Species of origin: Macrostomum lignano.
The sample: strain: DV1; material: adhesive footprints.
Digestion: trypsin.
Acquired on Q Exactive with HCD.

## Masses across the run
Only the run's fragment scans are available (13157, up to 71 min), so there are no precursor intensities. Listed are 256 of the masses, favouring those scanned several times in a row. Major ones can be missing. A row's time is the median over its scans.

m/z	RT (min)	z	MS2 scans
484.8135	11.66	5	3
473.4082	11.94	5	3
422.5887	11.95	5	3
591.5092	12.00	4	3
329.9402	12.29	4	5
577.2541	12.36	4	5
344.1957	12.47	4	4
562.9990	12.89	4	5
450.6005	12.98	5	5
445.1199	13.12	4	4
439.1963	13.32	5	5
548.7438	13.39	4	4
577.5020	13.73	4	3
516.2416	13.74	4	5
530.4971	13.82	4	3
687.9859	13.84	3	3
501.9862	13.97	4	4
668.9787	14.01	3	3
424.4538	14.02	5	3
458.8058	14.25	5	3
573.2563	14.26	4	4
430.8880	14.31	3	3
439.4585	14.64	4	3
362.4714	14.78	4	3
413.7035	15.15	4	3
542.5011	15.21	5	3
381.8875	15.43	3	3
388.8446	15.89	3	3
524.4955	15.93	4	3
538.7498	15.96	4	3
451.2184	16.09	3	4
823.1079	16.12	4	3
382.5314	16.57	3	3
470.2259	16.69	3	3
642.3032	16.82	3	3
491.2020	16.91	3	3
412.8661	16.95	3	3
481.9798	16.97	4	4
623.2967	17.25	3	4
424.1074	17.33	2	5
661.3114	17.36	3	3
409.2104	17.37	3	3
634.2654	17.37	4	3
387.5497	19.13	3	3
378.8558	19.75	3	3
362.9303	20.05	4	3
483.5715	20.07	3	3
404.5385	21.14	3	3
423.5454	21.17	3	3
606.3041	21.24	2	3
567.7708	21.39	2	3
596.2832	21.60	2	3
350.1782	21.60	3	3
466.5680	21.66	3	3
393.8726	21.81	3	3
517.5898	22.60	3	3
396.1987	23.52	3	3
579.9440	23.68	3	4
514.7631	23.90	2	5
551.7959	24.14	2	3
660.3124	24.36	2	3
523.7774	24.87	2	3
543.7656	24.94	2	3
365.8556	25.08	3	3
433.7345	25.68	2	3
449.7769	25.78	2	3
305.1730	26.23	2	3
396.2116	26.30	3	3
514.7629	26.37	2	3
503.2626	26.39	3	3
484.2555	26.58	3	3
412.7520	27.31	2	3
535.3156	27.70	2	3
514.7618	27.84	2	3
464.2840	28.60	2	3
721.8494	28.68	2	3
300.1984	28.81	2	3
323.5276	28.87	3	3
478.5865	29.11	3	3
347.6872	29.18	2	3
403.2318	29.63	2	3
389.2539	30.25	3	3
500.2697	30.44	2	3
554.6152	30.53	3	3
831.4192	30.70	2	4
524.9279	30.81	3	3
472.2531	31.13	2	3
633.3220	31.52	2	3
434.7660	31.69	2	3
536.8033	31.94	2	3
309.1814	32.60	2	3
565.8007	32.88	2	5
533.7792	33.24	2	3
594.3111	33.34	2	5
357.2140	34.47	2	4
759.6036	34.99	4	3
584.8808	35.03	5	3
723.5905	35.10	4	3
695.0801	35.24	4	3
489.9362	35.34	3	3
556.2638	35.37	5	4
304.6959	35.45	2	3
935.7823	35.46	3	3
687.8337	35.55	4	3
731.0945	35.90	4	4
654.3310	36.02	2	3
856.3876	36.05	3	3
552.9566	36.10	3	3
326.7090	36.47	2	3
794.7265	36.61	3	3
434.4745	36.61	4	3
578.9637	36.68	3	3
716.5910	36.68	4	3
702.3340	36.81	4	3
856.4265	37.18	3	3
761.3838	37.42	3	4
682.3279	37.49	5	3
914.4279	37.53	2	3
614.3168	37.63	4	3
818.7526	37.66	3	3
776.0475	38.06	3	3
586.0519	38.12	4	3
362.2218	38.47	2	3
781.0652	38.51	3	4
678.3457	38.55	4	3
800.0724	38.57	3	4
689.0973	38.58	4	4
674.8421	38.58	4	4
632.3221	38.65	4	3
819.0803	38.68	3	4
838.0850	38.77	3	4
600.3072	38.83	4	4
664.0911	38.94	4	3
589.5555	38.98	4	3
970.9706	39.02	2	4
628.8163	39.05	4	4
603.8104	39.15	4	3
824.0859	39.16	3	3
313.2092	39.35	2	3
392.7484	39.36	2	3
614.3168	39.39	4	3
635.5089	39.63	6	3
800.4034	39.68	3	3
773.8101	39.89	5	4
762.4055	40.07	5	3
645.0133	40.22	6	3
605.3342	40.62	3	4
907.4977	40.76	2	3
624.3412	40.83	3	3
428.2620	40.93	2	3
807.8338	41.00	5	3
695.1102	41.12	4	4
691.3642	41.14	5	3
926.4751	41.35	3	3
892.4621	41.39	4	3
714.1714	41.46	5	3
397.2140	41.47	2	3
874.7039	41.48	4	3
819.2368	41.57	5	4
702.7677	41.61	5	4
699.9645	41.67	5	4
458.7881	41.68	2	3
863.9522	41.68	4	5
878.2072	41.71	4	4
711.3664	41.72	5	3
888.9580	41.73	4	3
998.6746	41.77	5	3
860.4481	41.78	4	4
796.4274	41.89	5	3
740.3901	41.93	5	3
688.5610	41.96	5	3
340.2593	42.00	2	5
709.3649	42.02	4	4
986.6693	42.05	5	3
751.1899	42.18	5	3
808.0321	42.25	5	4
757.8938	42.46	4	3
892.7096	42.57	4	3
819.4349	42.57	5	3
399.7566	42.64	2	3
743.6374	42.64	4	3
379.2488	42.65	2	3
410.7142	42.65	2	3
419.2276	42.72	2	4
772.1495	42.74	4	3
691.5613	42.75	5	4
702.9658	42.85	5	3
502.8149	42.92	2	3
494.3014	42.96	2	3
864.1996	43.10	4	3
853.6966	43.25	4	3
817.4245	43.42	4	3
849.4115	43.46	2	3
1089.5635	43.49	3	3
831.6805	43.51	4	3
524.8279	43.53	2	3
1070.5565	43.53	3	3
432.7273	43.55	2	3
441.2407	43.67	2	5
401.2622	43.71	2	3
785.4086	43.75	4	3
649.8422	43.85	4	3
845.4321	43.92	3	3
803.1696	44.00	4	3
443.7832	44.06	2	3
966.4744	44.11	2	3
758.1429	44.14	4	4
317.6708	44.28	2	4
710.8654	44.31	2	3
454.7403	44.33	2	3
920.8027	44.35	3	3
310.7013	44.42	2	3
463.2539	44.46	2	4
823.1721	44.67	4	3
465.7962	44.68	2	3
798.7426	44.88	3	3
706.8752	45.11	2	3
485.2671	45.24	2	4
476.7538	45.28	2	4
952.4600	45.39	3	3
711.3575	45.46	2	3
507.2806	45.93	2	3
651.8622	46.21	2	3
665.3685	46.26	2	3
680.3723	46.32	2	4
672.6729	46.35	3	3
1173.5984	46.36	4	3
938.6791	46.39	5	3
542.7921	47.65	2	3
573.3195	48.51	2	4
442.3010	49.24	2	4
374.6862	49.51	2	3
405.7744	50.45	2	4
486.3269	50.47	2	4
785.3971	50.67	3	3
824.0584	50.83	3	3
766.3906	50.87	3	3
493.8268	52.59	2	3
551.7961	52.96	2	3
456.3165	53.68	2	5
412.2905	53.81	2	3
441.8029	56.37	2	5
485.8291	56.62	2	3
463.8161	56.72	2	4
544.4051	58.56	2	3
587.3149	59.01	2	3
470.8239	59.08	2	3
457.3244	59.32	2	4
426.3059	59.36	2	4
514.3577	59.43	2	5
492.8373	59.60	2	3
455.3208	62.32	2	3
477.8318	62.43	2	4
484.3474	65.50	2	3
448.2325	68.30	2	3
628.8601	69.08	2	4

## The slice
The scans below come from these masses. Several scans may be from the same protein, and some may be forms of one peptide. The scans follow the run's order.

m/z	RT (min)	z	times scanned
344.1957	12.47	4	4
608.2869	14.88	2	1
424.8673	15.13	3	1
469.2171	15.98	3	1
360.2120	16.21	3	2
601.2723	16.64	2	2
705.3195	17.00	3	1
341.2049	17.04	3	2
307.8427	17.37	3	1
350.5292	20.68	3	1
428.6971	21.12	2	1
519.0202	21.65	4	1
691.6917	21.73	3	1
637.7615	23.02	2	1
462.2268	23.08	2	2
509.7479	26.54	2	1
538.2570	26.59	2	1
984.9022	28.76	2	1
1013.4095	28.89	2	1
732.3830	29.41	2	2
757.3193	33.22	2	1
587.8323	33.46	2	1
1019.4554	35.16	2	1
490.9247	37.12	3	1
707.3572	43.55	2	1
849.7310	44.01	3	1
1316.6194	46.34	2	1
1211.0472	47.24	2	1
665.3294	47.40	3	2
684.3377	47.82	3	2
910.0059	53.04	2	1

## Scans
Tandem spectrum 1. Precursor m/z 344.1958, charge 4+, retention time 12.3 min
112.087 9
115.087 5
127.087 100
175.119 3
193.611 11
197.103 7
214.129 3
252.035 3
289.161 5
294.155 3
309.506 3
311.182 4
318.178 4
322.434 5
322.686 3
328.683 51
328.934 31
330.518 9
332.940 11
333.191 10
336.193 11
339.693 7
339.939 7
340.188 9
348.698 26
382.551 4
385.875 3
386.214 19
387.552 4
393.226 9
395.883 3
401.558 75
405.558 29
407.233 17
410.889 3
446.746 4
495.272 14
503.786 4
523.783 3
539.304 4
Candidate: KWARHLGHVNR
Estimated confidence: highly likely
Marked peaks:
386.214 b3
193.611 b3²⁺
112.087 imm. R-NH3
340.188 b5²⁺
339.939 p-NH3⁴⁺
339.693 p-H2O⁴⁺
289.161 y2
175.119 y1

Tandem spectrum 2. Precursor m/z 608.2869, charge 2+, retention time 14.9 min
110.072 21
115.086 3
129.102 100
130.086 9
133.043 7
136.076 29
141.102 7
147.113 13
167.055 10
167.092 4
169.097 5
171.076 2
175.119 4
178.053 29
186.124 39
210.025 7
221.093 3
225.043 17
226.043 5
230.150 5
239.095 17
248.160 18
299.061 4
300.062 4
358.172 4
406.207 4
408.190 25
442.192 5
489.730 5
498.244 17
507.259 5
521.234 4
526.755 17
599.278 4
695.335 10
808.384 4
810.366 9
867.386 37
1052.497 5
Candidate: YGKGDSTVC[Carbamidomethyl]TK
Estimated confidence: almost certain
Marked peaks:
129.102 y1-H2O
186.124 internal GK
867.386 y8
136.076 imm. Y
408.190 y3
248.160 y2
498.244 y9²⁺
526.755 y10²⁺
147.113 y1
695.335 y6
130.086 y1-NH3
810.366 y7
133.043 imm. C(cam)
1052.497 y10
507.259 y4
230.150 y2-H2O
489.730 y9-NH3²⁺
521.234 b5
808.384 b8
406.207 b4
358.172 internal GKGD
599.278 p-H2O²⁺
221.093 b2

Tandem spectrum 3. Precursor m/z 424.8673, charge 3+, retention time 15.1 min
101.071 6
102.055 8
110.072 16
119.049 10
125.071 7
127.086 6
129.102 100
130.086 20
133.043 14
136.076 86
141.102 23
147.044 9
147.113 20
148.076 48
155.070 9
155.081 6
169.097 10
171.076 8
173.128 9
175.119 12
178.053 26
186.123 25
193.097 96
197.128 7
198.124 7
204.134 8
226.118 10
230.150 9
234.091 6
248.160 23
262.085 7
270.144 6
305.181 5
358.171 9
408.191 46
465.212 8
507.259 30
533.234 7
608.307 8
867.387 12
Relative to scan 2, the neutral mass is about 57.02 Da heavier. The peaks in common include that scan's y1, y2, y3, y4 and y8.
Candidate: [Carbamidomethyl]-YGKGDSTVC[Carbamidomethyl]TK
Estimated confidence: more likely than not
Marked peaks:
129.102 y1-H2O
193.097 a1
136.076 imm. Y
408.191 y3
507.259 y4
186.123 internal GK
248.160 y2
147.113 y1
130.086 y1-NH3
133.043 imm. C(cam)
867.387 y8
358.171 internal GKGD
230.150 y2-H2O
608.307 y5
262.085 internal C[Carbamidomethyl]T
234.091 internal C[Carbamidomethyl]T-CO

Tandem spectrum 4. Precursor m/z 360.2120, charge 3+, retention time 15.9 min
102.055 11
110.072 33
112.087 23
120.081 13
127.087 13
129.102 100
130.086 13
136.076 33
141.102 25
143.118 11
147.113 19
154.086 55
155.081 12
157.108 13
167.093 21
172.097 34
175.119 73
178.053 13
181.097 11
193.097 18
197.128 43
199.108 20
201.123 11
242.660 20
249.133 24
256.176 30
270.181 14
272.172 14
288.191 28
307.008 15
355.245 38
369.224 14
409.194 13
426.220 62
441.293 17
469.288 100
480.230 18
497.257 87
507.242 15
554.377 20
Candidate: RVVNIAGH[Carbamidomethyl]R
Estimated confidence: more likely than not
Marked peaks:
469.288 b4
497.257 y4
175.119 y1
426.220 y3
355.245 b3
110.072 imm. H
256.176 b2
249.133 y4²⁺
112.087 imm. R-NH3
480.230 y4-NH3
441.293 a4
120.081 b2-NH3²⁺
157.108 y1-H2O
409.194 y3-NH3

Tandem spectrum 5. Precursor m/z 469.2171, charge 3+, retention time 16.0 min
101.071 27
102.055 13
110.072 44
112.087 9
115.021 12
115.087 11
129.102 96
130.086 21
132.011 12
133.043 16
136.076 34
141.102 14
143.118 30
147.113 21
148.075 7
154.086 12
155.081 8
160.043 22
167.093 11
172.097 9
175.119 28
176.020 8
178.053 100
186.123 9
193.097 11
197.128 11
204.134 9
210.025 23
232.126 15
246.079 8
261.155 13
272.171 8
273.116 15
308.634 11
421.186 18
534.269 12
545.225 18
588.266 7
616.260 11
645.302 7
Candidate: [Carbamidomethyl]-C[Carbamidomethyl]RGNAQQIC[Carbamidomethyl]GGK
Estimated confidence: more likely than not
Marked peaks:
129.102 y1-H2O
101.071 imm. Q
147.113 y1
130.086 y1-NH3
545.225 b4
421.186 y4
133.043 imm. C(cam)
273.116 b4²⁺
261.155 y3
534.269 y5
308.634 b5²⁺
616.260 b5
204.134 y2
112.087 imm. R-NH3
186.123 y2-H2O
588.266 a5
645.302 y6-NH3

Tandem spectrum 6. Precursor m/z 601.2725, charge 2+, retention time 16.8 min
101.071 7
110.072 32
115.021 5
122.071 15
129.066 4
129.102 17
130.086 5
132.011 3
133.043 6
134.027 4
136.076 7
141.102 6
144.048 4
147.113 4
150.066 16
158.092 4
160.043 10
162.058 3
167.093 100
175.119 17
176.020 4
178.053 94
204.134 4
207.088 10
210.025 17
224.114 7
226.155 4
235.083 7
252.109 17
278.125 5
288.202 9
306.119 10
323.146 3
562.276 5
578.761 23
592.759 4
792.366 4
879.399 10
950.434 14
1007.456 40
Candidate: H[Carbamidomethyl]GASTEC[Carbamidomethyl]NLR
Estimated confidence: about even
Competing matches: [Carbamidomethyl]-HGASTEC[Carbamidomethyl]NLR [less likely]
Same sequence; the site is what is uncertain.
Marked peaks for the leading candidate:
167.093 a1
1007.456 y9
110.072 imm. H
252.109 b2
175.119 y1
950.434 y8
879.399 y7
288.202 y2
101.071 internal GA-CO
224.114 a2
133.043 imm. C(cam)
562.276 y4
129.066 internal GA
792.366 y6
158.092 y1-NH3
592.759 p-NH3²⁺
323.146 b3

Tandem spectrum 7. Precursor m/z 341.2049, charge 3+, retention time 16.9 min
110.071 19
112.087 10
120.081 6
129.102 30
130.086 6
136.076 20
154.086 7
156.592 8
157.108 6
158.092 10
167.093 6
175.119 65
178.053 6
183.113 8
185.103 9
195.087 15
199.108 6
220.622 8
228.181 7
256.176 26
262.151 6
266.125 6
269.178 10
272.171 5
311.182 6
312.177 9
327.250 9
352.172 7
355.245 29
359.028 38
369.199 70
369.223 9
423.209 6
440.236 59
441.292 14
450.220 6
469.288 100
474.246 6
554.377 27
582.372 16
Candidate: RVVNIAGHR
Estimated confidence: almost certain
Marked peaks:
469.288 b4
369.199 y3
175.119 y1
440.236 y4
355.245 b3
554.377 a5
256.176 b2
110.071 imm. H
582.372 b5
195.087 internal GH
441.292 a4
112.087 imm. R-NH3
158.092 y1-NH3
327.250 a3
185.103 y3²⁺
312.177 y2
156.592 y2²⁺
220.622 y4²⁺
228.181 a2
352.172 y3-NH3
266.125 internal AGH
120.081 b2-NH3²⁺
167.093 internal GH-CO
157.108 y1-H2O
423.209 y4-NH3

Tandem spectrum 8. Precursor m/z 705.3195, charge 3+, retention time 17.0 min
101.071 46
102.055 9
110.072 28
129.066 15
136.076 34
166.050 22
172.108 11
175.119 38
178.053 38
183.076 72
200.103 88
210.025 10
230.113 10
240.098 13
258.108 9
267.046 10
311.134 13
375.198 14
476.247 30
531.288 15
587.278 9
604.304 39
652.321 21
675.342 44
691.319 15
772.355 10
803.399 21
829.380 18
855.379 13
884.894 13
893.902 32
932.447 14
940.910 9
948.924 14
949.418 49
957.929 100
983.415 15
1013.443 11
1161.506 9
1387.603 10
Candidate: AQQENRPEGGDEQAQTAER
Estimated confidence: almost certain
Marked peaks:
957.929 y17²⁺
200.103 b2
183.076 b2-NH3
949.418 y17-NH3²⁺
101.071 imm. Q
675.342 y6
604.304 y5
175.119 y1
893.902 y16²⁺
476.247 y4
803.399 y7
829.380 y15²⁺
375.198 y3
932.447 y8
948.924 y17-H2O²⁺
311.134 b3-NH3
884.894 y16-H2O²⁺
240.098 internal QE-H2O
1013.443 y18-NH3²⁺
172.108 a2
1387.603 y13
230.113 y4-NH3²⁺
772.355 y14²⁺
102.055 imm. E
258.108 internal QE
1161.506 y11
587.278 y5-NH3

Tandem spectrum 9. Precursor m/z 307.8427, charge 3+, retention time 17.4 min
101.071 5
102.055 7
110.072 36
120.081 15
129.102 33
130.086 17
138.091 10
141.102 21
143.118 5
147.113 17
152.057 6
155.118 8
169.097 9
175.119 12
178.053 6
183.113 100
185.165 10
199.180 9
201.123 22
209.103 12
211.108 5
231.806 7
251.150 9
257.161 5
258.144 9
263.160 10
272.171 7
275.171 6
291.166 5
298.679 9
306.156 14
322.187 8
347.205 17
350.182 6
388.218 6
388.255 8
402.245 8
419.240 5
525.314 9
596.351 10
Candidate: EVPAHLQK
Estimated confidence: almost certain
Marked peaks:
110.072 imm. H
129.102 y1-H2O
201.123 a2
147.113 y1
347.205 y6²⁺
130.086 y1-NH3
306.156 internal PAH
138.091 y2²⁺
263.160 y4²⁺
596.351 y5
298.679 y5²⁺
258.144 y2-NH3
525.314 y4
388.255 y3
322.187 internal AHL
231.806 y6³⁺
102.055 a1
275.171 y2
101.071 imm. Q
257.161 y2-H2O
211.108 b2-H2O
419.240 internal PAHL

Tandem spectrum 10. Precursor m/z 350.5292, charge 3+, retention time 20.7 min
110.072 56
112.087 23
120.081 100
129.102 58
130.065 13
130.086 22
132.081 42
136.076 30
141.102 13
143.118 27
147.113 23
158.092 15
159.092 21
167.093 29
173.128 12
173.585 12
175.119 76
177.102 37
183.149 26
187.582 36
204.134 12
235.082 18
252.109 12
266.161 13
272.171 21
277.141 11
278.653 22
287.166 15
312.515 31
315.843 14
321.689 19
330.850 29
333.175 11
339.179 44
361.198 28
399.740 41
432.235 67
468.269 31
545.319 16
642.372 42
Candidate: NHRPIAWR
Estimated confidence: almost certain
Marked peaks:
175.119 y1
432.235 y3
110.072 imm. H
642.372 y5
399.740 y6²⁺
312.515 y7³⁺
468.269 y7²⁺
361.198 y2
112.087 imm. R-NH3
159.092 imm. W
321.689 y5²⁺
235.082 b2-NH3
545.319 y4
158.092 y1-NH3
252.109 b2

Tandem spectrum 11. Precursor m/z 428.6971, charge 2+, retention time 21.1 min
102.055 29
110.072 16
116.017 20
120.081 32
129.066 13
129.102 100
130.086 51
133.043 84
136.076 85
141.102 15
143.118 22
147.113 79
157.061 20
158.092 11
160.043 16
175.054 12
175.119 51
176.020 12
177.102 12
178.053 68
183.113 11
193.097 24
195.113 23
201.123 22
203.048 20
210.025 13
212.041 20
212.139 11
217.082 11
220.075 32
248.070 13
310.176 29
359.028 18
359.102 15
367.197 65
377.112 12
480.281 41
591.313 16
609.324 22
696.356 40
Candidate: C[Carbamidomethyl]SELGYK
Estimated confidence: almost certain
Marked peaks:
129.102 y1-H2O
136.076 imm. Y
133.043 a1
147.113 y1
367.197 y3
130.086 y1-NH3
480.281 y4
696.356 y6
220.075 a2
102.055 imm. E
310.176 y2
609.324 y5
591.313 y5-H2O
359.102 b3-H2O
248.070 b2
377.112 b3
217.082 internal SE

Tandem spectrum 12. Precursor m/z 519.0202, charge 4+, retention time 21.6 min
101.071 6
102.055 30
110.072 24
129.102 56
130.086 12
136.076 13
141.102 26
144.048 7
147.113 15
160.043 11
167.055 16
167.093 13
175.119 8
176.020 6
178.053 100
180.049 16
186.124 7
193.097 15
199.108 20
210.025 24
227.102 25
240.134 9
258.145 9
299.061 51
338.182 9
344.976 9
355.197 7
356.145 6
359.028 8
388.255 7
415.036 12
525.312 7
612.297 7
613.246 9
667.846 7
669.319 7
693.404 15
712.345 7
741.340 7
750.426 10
Candidate: KPEEGAEPEK[Carbamidomethyl]EVPAHLQK
Estimated confidence: less likely
Competing matches: KPEEGAEPEKE[Carbamidomethyl]VPAHLQK [less likely]; KPEEGAEPE[Carbamidomethyl]KEVPAHLQK [less likely]
Same sequence; the site is what is uncertain.
Marked peaks for the leading candidate:
129.102 y1-H2O
102.055 imm. E
110.072 imm. H
693.404 y6
147.113 y1
130.086 y1-NH3
258.145 y2-NH3
525.312 y4
612.297 b6
355.197 b3
741.340 b7
388.255 y3
101.071 imm. Q

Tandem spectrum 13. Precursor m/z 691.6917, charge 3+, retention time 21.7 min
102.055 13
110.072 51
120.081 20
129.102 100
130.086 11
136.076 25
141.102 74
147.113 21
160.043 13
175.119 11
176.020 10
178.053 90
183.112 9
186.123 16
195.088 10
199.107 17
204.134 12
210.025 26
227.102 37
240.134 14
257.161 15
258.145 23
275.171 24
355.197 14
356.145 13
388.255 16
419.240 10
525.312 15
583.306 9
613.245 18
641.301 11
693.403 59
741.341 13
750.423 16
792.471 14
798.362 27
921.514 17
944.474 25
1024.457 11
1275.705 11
Relative to scan 9, the neutral mass is about 1151.55 Da heavier. Shared peaks include that scan's y1, y2, y3 and y4.
Candidate: [Carbamidomethyl]-KPEEGAEPEKEVPAHLQK
Estimated confidence: more likely than not
Competing matches: K[Carbamidomethyl]PEEGAEPEKEVPAHLQK [less likely]
Same sequence; the site is what is uncertain.
Marked peaks for the leading candidate:
129.102 y1-H2O
693.403 y6
110.072 imm. H
798.362 b7
944.474 y17²⁺
275.171 y2
258.145 y2-NH3
147.113 y1
613.245 internal PEEGAE
921.514 y8
388.255 y3
186.123 b1
257.161 y2-H2O
525.312 y4
355.197 internal PEK
792.471 y7
356.145 internal PEE
102.055 imm. E
130.086 y1-NH3
1024.457 b9
1275.705 y11
641.301 b11²⁺
419.240 internal PAHL
583.306 internal PEKEV

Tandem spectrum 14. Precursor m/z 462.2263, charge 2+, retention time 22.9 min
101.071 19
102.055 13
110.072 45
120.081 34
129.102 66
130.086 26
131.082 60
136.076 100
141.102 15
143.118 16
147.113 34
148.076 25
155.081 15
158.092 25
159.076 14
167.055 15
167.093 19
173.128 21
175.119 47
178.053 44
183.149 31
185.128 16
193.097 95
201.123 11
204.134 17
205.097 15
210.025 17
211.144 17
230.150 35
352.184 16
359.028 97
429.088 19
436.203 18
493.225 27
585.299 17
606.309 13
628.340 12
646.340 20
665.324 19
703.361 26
Candidate: [Carbamidomethyl]-YGPLSSDK
Estimated confidence: about even
Competing matches: YGPLSSD[Carbamidomethyl]K [less likely]
Same sequence; the site is what is uncertain.
Marked peaks for the leading candidate:
136.076 imm. Y
193.097 a1
129.102 y1-H2O
147.113 y1
130.086 y1-NH3
703.361 y7
646.340 y6
436.203 y4
352.184 y7²⁺

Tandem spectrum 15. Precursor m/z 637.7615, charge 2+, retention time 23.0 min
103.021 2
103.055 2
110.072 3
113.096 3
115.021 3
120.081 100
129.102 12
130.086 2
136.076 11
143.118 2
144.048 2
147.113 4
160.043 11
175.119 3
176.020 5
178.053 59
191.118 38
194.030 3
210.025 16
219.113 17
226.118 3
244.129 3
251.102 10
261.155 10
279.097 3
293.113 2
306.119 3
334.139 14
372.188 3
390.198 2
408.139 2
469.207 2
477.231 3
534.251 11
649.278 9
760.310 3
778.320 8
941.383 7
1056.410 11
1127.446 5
Candidate: FADYEDGSENK
Estimated confidence: almost certain
Marked peaks:
120.081 imm. F
191.118 a2
219.113 b2
334.139 b3
129.102 y1-H2O
1056.410 y9
534.251 y5
136.076 imm. Y
261.155 y2
251.102 internal DY-CO
649.278 y6
778.320 y7
941.383 y8
1127.446 y10
147.113 y1
244.129 y2-NH3
760.310 y7-H2O
279.097 internal DY
372.188 y3-H2O
477.231 y4
293.113 internal YE
390.198 y3
130.086 y1-NH3
408.139 internal DYE

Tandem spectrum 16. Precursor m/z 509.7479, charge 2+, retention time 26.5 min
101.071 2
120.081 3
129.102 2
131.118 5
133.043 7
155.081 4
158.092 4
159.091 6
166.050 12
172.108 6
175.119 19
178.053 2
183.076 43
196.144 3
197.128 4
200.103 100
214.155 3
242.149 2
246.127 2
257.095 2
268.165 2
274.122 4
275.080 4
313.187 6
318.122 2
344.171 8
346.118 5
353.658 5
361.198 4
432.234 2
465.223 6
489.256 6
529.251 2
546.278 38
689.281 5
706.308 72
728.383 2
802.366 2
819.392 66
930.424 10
Candidate: AQIC[Carbamidomethyl]GGAWR
Estimated confidence: almost certain
Marked peaks:
200.103 b2
706.308 y6
819.392 y7
183.076 b2-NH3
546.278 y5
175.119 y1
930.424 y8-NH3
344.171 y2-NH3
133.043 imm. C(cam)
172.108 a2
489.256 y4
159.091 imm. W
313.187 b3
353.658 y6²⁺
346.118 internal C[Carbamidomethyl]GGA
689.281 y6-NH3
361.198 y2
274.122 internal IC[Carbamidomethyl]
158.092 y1-NH3
275.080 internal C[Carbamidomethyl]GG
214.155 internal QI-CO
246.127 internal IC[Carbamidomethyl]-CO
101.071 imm. Q
529.251 y5-NH3
242.149 internal QI
432.234 y3
802.366 y7-NH3

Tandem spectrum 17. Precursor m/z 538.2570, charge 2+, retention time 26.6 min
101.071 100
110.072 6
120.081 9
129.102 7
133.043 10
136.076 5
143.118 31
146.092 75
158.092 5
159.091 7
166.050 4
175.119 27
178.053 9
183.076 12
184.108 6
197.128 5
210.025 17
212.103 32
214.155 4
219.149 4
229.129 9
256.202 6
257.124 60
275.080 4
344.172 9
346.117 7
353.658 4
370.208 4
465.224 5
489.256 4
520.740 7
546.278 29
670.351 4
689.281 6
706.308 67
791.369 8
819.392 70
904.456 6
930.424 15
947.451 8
Relative to scan 16, this peptide measures about 57.02 Da heavier. The peaks in common include that scan's y1, y4, y5, y6, y6²⁺ and y7. Moved by the same mass: scan 16's b2 to 257.124, b3 to 370.208.
Candidate: [Carbamidomethyl]-AQIC[Carbamidomethyl]GGAWR
Estimated confidence: highly likely
Marked peaks:
101.071 a1
819.392 y7
706.308 y6
257.124 b2
546.278 y5
175.119 y1
930.424 y8-NH3
133.043 imm. C(cam)
344.172 y2-NH3
229.129 a2
947.451 y8
159.091 imm. W
346.117 internal C[Carbamidomethyl]GGA
689.281 y6-NH3
158.092 y1-NH3
489.256 y4
353.658 y6²⁺
275.080 internal C[Carbamidomethyl]GG
370.208 b3

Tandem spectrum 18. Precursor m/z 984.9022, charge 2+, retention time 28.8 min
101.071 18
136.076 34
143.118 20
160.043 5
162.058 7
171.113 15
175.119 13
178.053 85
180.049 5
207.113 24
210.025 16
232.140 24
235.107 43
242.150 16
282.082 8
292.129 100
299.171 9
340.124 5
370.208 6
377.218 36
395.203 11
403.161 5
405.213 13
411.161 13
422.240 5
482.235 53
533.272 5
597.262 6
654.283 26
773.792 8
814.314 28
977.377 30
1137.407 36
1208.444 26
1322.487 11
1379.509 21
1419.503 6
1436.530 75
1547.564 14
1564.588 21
Candidate: YAGLQGGNAC[Carbamidomethyl]YC[Carbamidomethyl]GDSYGR
Estimated confidence: almost certain
Marked peaks:
292.129 b3
1436.530 y13
482.235 y4
235.107 b2
1137.407 y9
377.218 a4
136.076 imm. Y
977.377 y8
814.314 y7
654.283 y6
1208.444 y10
207.113 a2
232.140 y2
1564.588 y14
1379.509 y12
143.118 internal GL-CO
101.071 imm. Q
242.150 internal LQ
171.113 internal GL
1547.564 y14-NH3
405.213 b4
175.119 y1
1322.487 y11
395.203 y3
299.171 internal GLQ
773.792 y14-H2O²⁺
1419.503 y13-NH3
370.208 internal AGLQ
597.262 y5
533.272 b5

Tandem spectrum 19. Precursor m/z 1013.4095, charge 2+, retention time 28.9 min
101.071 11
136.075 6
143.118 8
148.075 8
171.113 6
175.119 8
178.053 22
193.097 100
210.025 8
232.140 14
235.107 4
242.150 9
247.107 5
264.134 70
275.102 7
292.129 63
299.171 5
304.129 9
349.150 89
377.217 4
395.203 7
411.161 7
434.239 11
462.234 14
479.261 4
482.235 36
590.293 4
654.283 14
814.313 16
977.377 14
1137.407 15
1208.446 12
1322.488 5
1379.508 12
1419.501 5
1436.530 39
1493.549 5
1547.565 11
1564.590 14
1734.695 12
Compared with scan 18, this peptide measures about 57.01 Da heavier. Shared peaks include that scan's y7, y8, y9, y10, y11, y12, y13 and y14. Shifted by that mass: that scan's b2 to 292.129, b3 to 349.150, b4 to 462.234, b5 to 590.293.
Candidate: [Carbamidomethyl]-YAGLQGGNAC[Carbamidomethyl]YC[Carbamidomethyl]GDSYGR
Estimated confidence: more likely than not
Marked peaks:
193.097 a1
349.150 b3
264.134 a2
292.129 b2
1436.530 y13
482.235 y4
814.313 y7
1137.407 y9
232.140 y2
654.283 y6
462.234 b4
977.377 y8
1564.590 y14
1208.446 y10
1734.695 y16
1379.508 y12
101.071 imm. Q
434.239 a4
1547.565 y14-NH3
242.150 internal LQ
175.119 y1
143.118 internal GL-CO
395.203 y3
171.113 internal GL
136.075 imm. Y
1322.488 y11
299.171 internal GLQ
1419.501 y13-NH3
590.293 b5

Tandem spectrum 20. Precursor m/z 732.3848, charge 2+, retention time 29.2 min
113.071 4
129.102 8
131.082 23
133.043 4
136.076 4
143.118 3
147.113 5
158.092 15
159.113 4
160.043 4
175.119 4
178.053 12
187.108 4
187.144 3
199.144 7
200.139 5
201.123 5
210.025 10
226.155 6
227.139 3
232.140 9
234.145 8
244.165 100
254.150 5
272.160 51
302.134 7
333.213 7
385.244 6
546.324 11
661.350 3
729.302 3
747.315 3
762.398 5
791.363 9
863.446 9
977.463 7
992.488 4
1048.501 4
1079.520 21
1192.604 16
Candidate: [Carbamidomethyl]-TLISETTDGGVVSK
Estimated confidence: more likely than not
Marked peaks:
244.165 a2
272.160 b2
131.082 a1
1079.520 y11
1192.604 y12
546.324 y6
863.446 y9
234.145 y2
129.102 y1-H2O
333.213 y3
199.144 internal VV
385.244 b3
147.113 y1
254.150 b2-H2O
762.398 y8
201.123 internal IS
992.488 y10
187.108 internal VS
159.113 internal VS-CO
661.350 y7

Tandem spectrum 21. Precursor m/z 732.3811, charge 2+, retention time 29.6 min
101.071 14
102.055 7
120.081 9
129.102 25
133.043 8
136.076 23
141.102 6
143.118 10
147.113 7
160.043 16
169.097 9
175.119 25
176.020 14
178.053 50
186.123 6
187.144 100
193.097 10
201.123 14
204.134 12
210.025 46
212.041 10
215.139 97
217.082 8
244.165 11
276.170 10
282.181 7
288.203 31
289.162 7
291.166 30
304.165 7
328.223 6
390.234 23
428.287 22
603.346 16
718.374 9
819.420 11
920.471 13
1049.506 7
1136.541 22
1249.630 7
Candidate: unknown

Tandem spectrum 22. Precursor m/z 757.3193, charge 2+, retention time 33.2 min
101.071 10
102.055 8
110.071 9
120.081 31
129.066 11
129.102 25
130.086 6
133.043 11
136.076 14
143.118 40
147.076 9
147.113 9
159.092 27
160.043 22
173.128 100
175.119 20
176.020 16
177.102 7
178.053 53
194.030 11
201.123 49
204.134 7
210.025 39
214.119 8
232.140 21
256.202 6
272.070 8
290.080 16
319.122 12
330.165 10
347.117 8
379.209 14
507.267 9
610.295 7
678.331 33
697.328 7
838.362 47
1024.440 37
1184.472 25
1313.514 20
Candidate: SIEC[Carbamidomethyl]WC[Carbamidomethyl]GNQFGR
Estimated confidence: almost certain
Marked peaks:
173.128 a2
201.123 b2
838.362 y7
1024.440 y8
678.331 y6
120.081 imm. F
159.092 imm. W
1184.472 y9
232.140 y2
175.119 y1
1313.514 y10
290.080 internal EC[Carbamidomethyl]
379.209 y3
319.122 internal C[Carbamidomethyl]W-CO
133.043 imm. C(cam)
330.165 b3
101.071 imm. Q
507.267 y4
102.055 imm. E
347.117 internal C[Carbamidomethyl]W
272.070 internal EC[Carbamidomethyl]-H2O

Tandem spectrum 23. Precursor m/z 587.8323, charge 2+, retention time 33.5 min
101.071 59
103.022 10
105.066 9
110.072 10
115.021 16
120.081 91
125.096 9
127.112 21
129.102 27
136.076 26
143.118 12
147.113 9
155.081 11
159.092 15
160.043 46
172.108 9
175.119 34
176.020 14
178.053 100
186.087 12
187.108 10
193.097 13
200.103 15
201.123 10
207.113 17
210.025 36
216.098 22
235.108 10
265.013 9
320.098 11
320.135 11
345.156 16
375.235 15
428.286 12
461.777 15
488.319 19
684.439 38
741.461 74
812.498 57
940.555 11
Candidate: FSQAGPVLSIR
Estimated confidence: almost certain
Marked peaks:
120.081 imm. F
741.461 y7
101.071 imm. Q
812.498 y8
684.439 y6
175.119 y1
216.098 internal SQ
488.319 y4
207.113 a2
345.156 b3-H2O
461.777 y9-H2O²⁺
200.103 internal QA
375.235 y3
940.555 y9
155.081 internal GP
201.123 internal LS
235.108 b2
172.108 internal QA-CO

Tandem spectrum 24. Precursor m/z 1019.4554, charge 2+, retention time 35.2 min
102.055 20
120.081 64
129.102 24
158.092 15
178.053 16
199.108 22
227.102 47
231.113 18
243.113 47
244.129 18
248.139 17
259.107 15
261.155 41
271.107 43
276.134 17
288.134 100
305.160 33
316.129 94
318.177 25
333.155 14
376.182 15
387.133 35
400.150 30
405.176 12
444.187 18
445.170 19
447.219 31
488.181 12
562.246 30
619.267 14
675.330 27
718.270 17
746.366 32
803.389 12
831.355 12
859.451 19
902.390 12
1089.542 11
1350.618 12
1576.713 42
Candidate: unassigned

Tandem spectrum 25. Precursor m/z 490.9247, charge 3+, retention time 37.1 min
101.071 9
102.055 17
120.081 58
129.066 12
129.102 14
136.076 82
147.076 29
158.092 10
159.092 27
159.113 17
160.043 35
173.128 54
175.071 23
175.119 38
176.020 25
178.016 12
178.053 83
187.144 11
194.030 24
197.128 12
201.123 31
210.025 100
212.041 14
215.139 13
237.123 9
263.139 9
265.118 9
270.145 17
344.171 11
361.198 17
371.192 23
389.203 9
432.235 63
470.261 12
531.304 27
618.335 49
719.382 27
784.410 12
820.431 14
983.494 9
Candidate: SSITVYTTSVAWR
Estimated confidence: almost certain
Marked peaks:
136.076 imm. Y
432.235 y3
173.128 internal SI-CO
618.335 y5
175.119 y1
201.123 internal SI
147.076 a2
719.382 y6
531.304 y4
159.092 imm. W
175.071 b2
371.192 b4-H2O
270.145 b3-H2O
361.198 y2
820.431 y7
215.139 internal IT
197.128 internal IT-H2O
470.261 b5-H2O
187.144 internal IT-CO
344.171 y2-NH3
158.092 y1-NH3
237.123 internal YT-CO
983.494 y8
265.118 internal YT
263.139 internal VY
389.203 b4

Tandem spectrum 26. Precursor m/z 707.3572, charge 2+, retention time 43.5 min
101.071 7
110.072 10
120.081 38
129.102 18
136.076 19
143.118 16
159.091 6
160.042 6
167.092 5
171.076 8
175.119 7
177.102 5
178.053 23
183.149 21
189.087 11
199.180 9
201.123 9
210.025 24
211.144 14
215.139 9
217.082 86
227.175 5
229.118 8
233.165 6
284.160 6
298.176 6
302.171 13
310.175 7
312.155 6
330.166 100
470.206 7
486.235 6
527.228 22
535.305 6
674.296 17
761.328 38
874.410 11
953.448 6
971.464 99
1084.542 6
Candidate: TDLLPLSFGC[Carbamidomethyl]YK
Estimated confidence: almost certain
Marked peaks:
330.166 b3
971.464 y8
217.082 b2
120.081 imm. F
761.328 y6
527.228 y4
183.149 internal LP-CO
136.076 imm. Y
129.102 y1-H2O
674.296 y5
211.144 internal LP
302.171 a3
874.410 y7
189.087 a2
201.123 internal LS
199.180 internal LL-CO
229.118 internal DL
470.206 y3
310.175 y2
1084.542 y9
486.235 y8²⁺
312.155 b3-H2O
298.176 internal PLS
953.448 y8-H2O
227.175 internal LL

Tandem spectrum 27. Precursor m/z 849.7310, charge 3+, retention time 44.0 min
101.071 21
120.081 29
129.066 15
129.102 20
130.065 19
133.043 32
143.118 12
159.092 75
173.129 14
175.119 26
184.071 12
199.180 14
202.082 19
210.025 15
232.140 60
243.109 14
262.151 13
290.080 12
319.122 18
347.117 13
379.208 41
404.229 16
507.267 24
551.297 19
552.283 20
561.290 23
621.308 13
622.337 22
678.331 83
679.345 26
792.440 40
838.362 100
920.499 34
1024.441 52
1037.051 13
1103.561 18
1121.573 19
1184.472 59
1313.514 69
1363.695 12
Compared with scan 22, this peptide measures about 1033.55 Da heavier. Shared peaks include that scan's y2, y3, y4, y6, y7, y8, y9 and y10. Shifted by that mass: that scan's b3 to 1363.695 (b13 here).
Candidate: KGFAFAGLQNSIEC[Carbamidomethyl]WC[Carbamidomethyl]GNQFGR
Estimated confidence: highly likely
Marked peaks:
838.362 y7
678.331 y6
159.092 imm. W
1313.514 y10
232.140 y2
1184.472 y9
1024.441 y8
379.208 y3
792.440 b8
920.499 b9
133.043 imm. C(cam)
120.081 imm. F
175.119 y1
507.267 y4
561.290 b11²⁺
622.337 b6
101.071 imm. Q
552.283 b11-H2O²⁺
1121.573 b11
551.297 b5
202.082 internal NS
1103.561 b11-H2O
319.122 internal C[Carbamidomethyl]W-CO
404.229 b4
129.066 internal AG
243.109 internal QN
621.308 y5
347.117 internal C[Carbamidomethyl]W
290.080 internal EC[Carbamidomethyl]
1363.695 b13
184.071 internal NS-H2O

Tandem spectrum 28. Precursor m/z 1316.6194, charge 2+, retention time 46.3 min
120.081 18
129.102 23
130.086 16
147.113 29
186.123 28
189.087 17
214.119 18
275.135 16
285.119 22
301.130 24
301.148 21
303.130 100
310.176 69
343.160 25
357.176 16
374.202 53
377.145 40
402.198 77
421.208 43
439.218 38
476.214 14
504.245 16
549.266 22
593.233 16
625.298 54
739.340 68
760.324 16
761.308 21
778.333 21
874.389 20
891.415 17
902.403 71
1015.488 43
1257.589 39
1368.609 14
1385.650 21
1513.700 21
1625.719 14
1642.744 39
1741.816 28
Candidate: TSNVFNDIVEQQNQLYNWEYK
Estimated confidence: almost certain
Marked peaks:
303.130 b3
402.198 b4
902.403 y6
310.176 y2
739.340 y5
625.298 y4
374.202 a4
421.208 y3-H2O
1015.488 y7
377.145 internal FND
1257.589 y9
1642.744 y12
439.218 y3
147.113 y1
1741.816 y13
186.123 internal NV-CO
343.160 internal NDI
301.130 internal NW
129.102 y1-H2O
549.266 b5
285.119 b3-H2O
761.308 b7-NH3
1385.650 y10
1513.700 y11
301.148 internal SNV
778.333 b7
874.389 b8-NH3
214.119 internal NV
120.081 imm. F
891.415 b8
189.087 b2
593.233 internal YNWE
357.176 internal VEQ
760.324 b7-H2O
130.086 y1-NH3
275.135 a3
476.214 internal VFND
1625.719 y12-NH3
1368.609 y10-NH3

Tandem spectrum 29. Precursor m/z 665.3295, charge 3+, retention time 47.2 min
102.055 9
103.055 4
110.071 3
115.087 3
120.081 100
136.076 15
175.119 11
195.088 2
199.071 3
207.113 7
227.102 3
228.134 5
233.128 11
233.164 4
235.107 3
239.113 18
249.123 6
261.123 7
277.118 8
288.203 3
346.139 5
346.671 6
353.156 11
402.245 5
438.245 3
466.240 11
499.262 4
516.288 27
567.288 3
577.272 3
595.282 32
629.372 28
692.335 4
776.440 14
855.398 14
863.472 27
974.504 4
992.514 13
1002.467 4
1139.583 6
Candidate: THNLEPYFESFINNLR
Estimated confidence: almost certain
Marked peaks:
120.081 imm. F
595.282 b5
629.372 y5
516.288 y4
863.472 y7
239.113 b2
136.076 imm. Y
855.398 b7
776.440 y6
992.514 y8
175.119 y1
233.128 internal PY-CO
466.240 b4
353.156 b3
102.055 imm. E
277.118 internal FE
207.113 internal SF-CO
261.123 internal PY
346.671 b6²⁺
1139.583 y9
249.123 internal FE-CO
228.134 internal NL
402.245 y3
692.335 b6
974.504 y8-H2O
1002.467 b8
499.262 y4-NH3
288.203 y2
227.102 internal EP
235.107 internal SF
567.288 a5
577.272 b5-H2O
110.071 imm. H
438.245 a4

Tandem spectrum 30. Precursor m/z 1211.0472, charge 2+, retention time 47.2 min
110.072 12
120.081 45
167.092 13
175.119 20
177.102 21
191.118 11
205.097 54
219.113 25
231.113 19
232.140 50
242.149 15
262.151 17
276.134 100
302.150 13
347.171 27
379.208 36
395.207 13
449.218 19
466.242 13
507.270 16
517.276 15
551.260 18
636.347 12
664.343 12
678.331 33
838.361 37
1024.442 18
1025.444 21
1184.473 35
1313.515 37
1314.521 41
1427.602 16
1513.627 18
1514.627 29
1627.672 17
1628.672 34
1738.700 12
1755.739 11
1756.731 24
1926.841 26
Candidate: GFAFAGLQNSIEC[Carbamidomethyl]WC[Carbamidomethyl]GNQFGR selected as M+2
Estimated confidence: almost certain
Marked peaks:
276.134 b3
205.097 b2
232.140 y2
120.081 imm. F
1314.521 y10 13C
838.361 y7
1313.515 y10
379.208 y3
1184.473 y9
1628.672 y13 13C
678.331 y6
1514.627 y12 13C
347.171 internal AFAG
219.113 internal FA
1756.731 y14 13C
1025.444 y8 13C
177.102 a2
175.119 y1
1513.627 y12
551.260 b6
1024.442 y8
1627.672 y13
507.270 y4
242.149 internal LQ
664.343 b7
1738.700 y14-NH3
636.347 a7
1755.739 y14
191.118 internal FA-CO

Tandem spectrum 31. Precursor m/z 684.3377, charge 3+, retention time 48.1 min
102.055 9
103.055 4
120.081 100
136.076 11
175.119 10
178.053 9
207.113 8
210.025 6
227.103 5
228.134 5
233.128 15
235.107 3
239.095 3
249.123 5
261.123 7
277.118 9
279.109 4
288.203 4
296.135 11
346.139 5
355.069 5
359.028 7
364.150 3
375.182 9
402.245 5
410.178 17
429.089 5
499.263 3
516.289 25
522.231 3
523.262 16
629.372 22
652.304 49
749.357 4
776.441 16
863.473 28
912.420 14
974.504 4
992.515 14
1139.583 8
Candidate: [Carbamidomethyl]-THNLEPYFESFINNLR
Estimated confidence: about even
Competing matches: TH[Carbamidomethyl]NLEPYFESFINNLR [less likely]
Same sequence; the site is what is uncertain.
Marked peaks for the leading candidate:
120.081 imm. F
652.304 b5
863.473 y7
516.289 y4
629.372 y5
410.178 b3
523.262 b4
776.441 y6
233.128 internal PY-CO
992.515 y8
912.420 b7
136.076 imm. Y
296.135 b2
175.119 y1
102.055 imm. E
375.182 b6²⁺
277.118 internal FE
207.113 internal SF-CO
1139.583 y9
261.123 internal PY
228.134 internal NL
249.123 internal FE-CO
227.103 internal EP
346.139 internal FES-H2O
402.245 y3
288.203 y2
749.357 b6
974.504 y8-H2O
235.107 internal SF
499.263 y4-NH3
364.150 internal FES

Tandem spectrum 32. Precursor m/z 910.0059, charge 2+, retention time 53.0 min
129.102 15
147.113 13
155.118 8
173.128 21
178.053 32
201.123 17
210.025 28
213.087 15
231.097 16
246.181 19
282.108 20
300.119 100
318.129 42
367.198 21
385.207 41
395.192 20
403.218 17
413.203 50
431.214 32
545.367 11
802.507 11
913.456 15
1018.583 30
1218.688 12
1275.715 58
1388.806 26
Candidate: ETSIIGSLTDSVASLVVK
Estimated confidence: almost certain
Marked peaks:
300.119 b3-H2O
1275.715 y13
413.203 b4-H2O
318.129 b3
431.214 b4
1018.583 y10
1388.806 y14
173.128 internal SI-CO
246.181 y2
403.218 a4
201.123 internal SI
231.097 b2
129.102 y1-H2O
213.087 b2-H2O
147.113 y1
1218.688 y12
802.507 y8
545.367 y5

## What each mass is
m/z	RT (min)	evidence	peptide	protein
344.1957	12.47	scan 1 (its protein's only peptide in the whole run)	KWARHLGHVNR	ANK_REP_REGION domain-containing protein (A0A1I8F4P9) (rests on one peptide)
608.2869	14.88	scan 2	YGKGDSTVC[Carbamidomethyl]TK	WSC domain-containing protein (A0A267G580)
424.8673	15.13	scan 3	[Carbamidomethyl]-YGKGDSTVC[Carbamidomethyl]TK (uncertain)	WSC domain-containing protein (A0A267G580), if the peptide is right
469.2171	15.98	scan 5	[Carbamidomethyl]-C[Carbamidomethyl]RGNAQQIC[Carbamidomethyl]GGK (uncertain)	WSC domain-containing protein (A0A267G580), if the peptide is right
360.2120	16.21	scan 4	RVVNIAGH[Carbamidomethyl]R (uncertain)	Zonadhesin (A0A1I8GP21), if the peptide is right
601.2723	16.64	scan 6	H[Carbamidomethyl]GASTEC[Carbamidomethyl]NLR (site uncertain)	WSC domain-containing protein (A0A267G580)
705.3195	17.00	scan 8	AQQENRPEGGDEQAQTAER	RWD domain-containing protein (A0A267EQ14)
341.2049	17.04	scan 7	RVVNIAGHR	Zonadhesin (A0A1I8GP21)
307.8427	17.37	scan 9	EVPAHLQK	Otopetrin-2 (A0A1I8JCB4)
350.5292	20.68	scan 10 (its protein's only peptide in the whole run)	NHRPIAWR	Uncharacterized protein (A0A267EIW4) (rests on one peptide)
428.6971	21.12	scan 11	C[Carbamidomethyl]SELGYK	WSC domain-containing protein (A0A267G580)
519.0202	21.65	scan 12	KPEEGAEPEK[Carbamidomethyl]EVPAHLQK (only a guess)	Otopetrin-2 (A0A1I8JCB4), if the peptide is right
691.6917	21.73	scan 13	[Carbamidomethyl]-KPEEGAEPEKEVPAHLQK (uncertain)	Otopetrin-2 (A0A1I8JCB4), if the peptide is right
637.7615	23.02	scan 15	FADYEDGSENK	Otopetrin-2 (A0A1I8JCB4)
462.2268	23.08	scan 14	[Carbamidomethyl]-YGPLSSDK (uncertain)	WSC domain-containing protein (A0A267G580), if the peptide is right
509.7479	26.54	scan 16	AQIC[Carbamidomethyl]GGAWR	WSC domain-containing protein (A0A267G580)
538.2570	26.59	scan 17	[Carbamidomethyl]-AQIC[Carbamidomethyl]GGAWR	WSC domain-containing protein (A0A267G580)
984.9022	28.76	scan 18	YAGLQGGNAC[Carbamidomethyl]YC[Carbamidomethyl]GDSYGR	WSC domain-containing protein (A0A267G580)
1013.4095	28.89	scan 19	[Carbamidomethyl]-YAGLQGGNAC[Carbamidomethyl]YC[Carbamidomethyl]GDSYGR (uncertain)	WSC domain-containing protein (A0A267G580), if the peptide is right
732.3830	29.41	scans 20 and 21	[Carbamidomethyl]-TLISETTDGGVVSK (uncertain)	Zonadhesin (A0A1I8GP21), if the peptide is right
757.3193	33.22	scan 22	SIEC[Carbamidomethyl]WC[Carbamidomethyl]GNQFGR	WSC domain-containing protein (A0A267G580)
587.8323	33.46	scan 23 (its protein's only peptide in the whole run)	FSQAGPVLSIR	Polyadenylate-binding protein (A0A1I8J6W4) (rests on one peptide)
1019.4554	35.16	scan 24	no label	-
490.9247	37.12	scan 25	SSITVYTTSVAWR	WSC domain-containing protein (A0A267G580)
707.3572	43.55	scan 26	TDLLPLSFGC[Carbamidomethyl]YK	WSC domain-containing protein (A0A267G580)
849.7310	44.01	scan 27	KGFAFAGLQNSIEC[Carbamidomethyl]WC[Carbamidomethyl]GNQFGR	WSC domain-containing protein (A0A267G580)
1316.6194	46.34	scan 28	TSNVFNDIVEQQNQLYNWEYK	Zonadhesin (A0A1I8GP21)
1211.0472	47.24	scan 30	GFAFAGLQNSIEC[Carbamidomethyl]WC[Carbamidomethyl]GNQFGR selected as M+2	WSC domain-containing protein (A0A267G580)
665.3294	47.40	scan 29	THNLEPYFESFINNLR	KRT1 of Homo sapiens (or a close relative), a contaminant
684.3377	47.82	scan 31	[Carbamidomethyl]-THNLEPYFESFINNLR (only a guess)	KRT1 of Homo sapiens (or a close relative), a contaminant, if the peptide is right
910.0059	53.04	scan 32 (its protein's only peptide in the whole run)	ETSIIGSLTDSVASLVVK	Vitellogenin domain-containing protein (A0A267G3Y0) (rests on one peptide)

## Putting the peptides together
- Scans 2, 6, 11, 16, 17, 18, 22, 25, 26, 27 and 30: 10 peptides of WSC domain-containing protein (BOX15_Mlig032065g1, A0A267G580). These scans cover residues 971-980, 993-1005, 1080-1088, 1133-1168, 1340-1351 and 1380-1401 of its 1483 residues. Scans 3, 5, 14 and 19 may belong here too.
- Scans 7 and 28: 2 peptides of Zonadhesin (A0A1I8GP21). These scans cover residues 2254-2262 and 2413-2433 of its 2498 residues. Scans 4 and 20 may belong here too.
- Scans 9 and 15: 2 peptides of Otopetrin-2 (A0A1I8JCB4). These scans cover residues 51-58 and 66-76 of its 734 residues. Scans 12 and 13 may belong here too.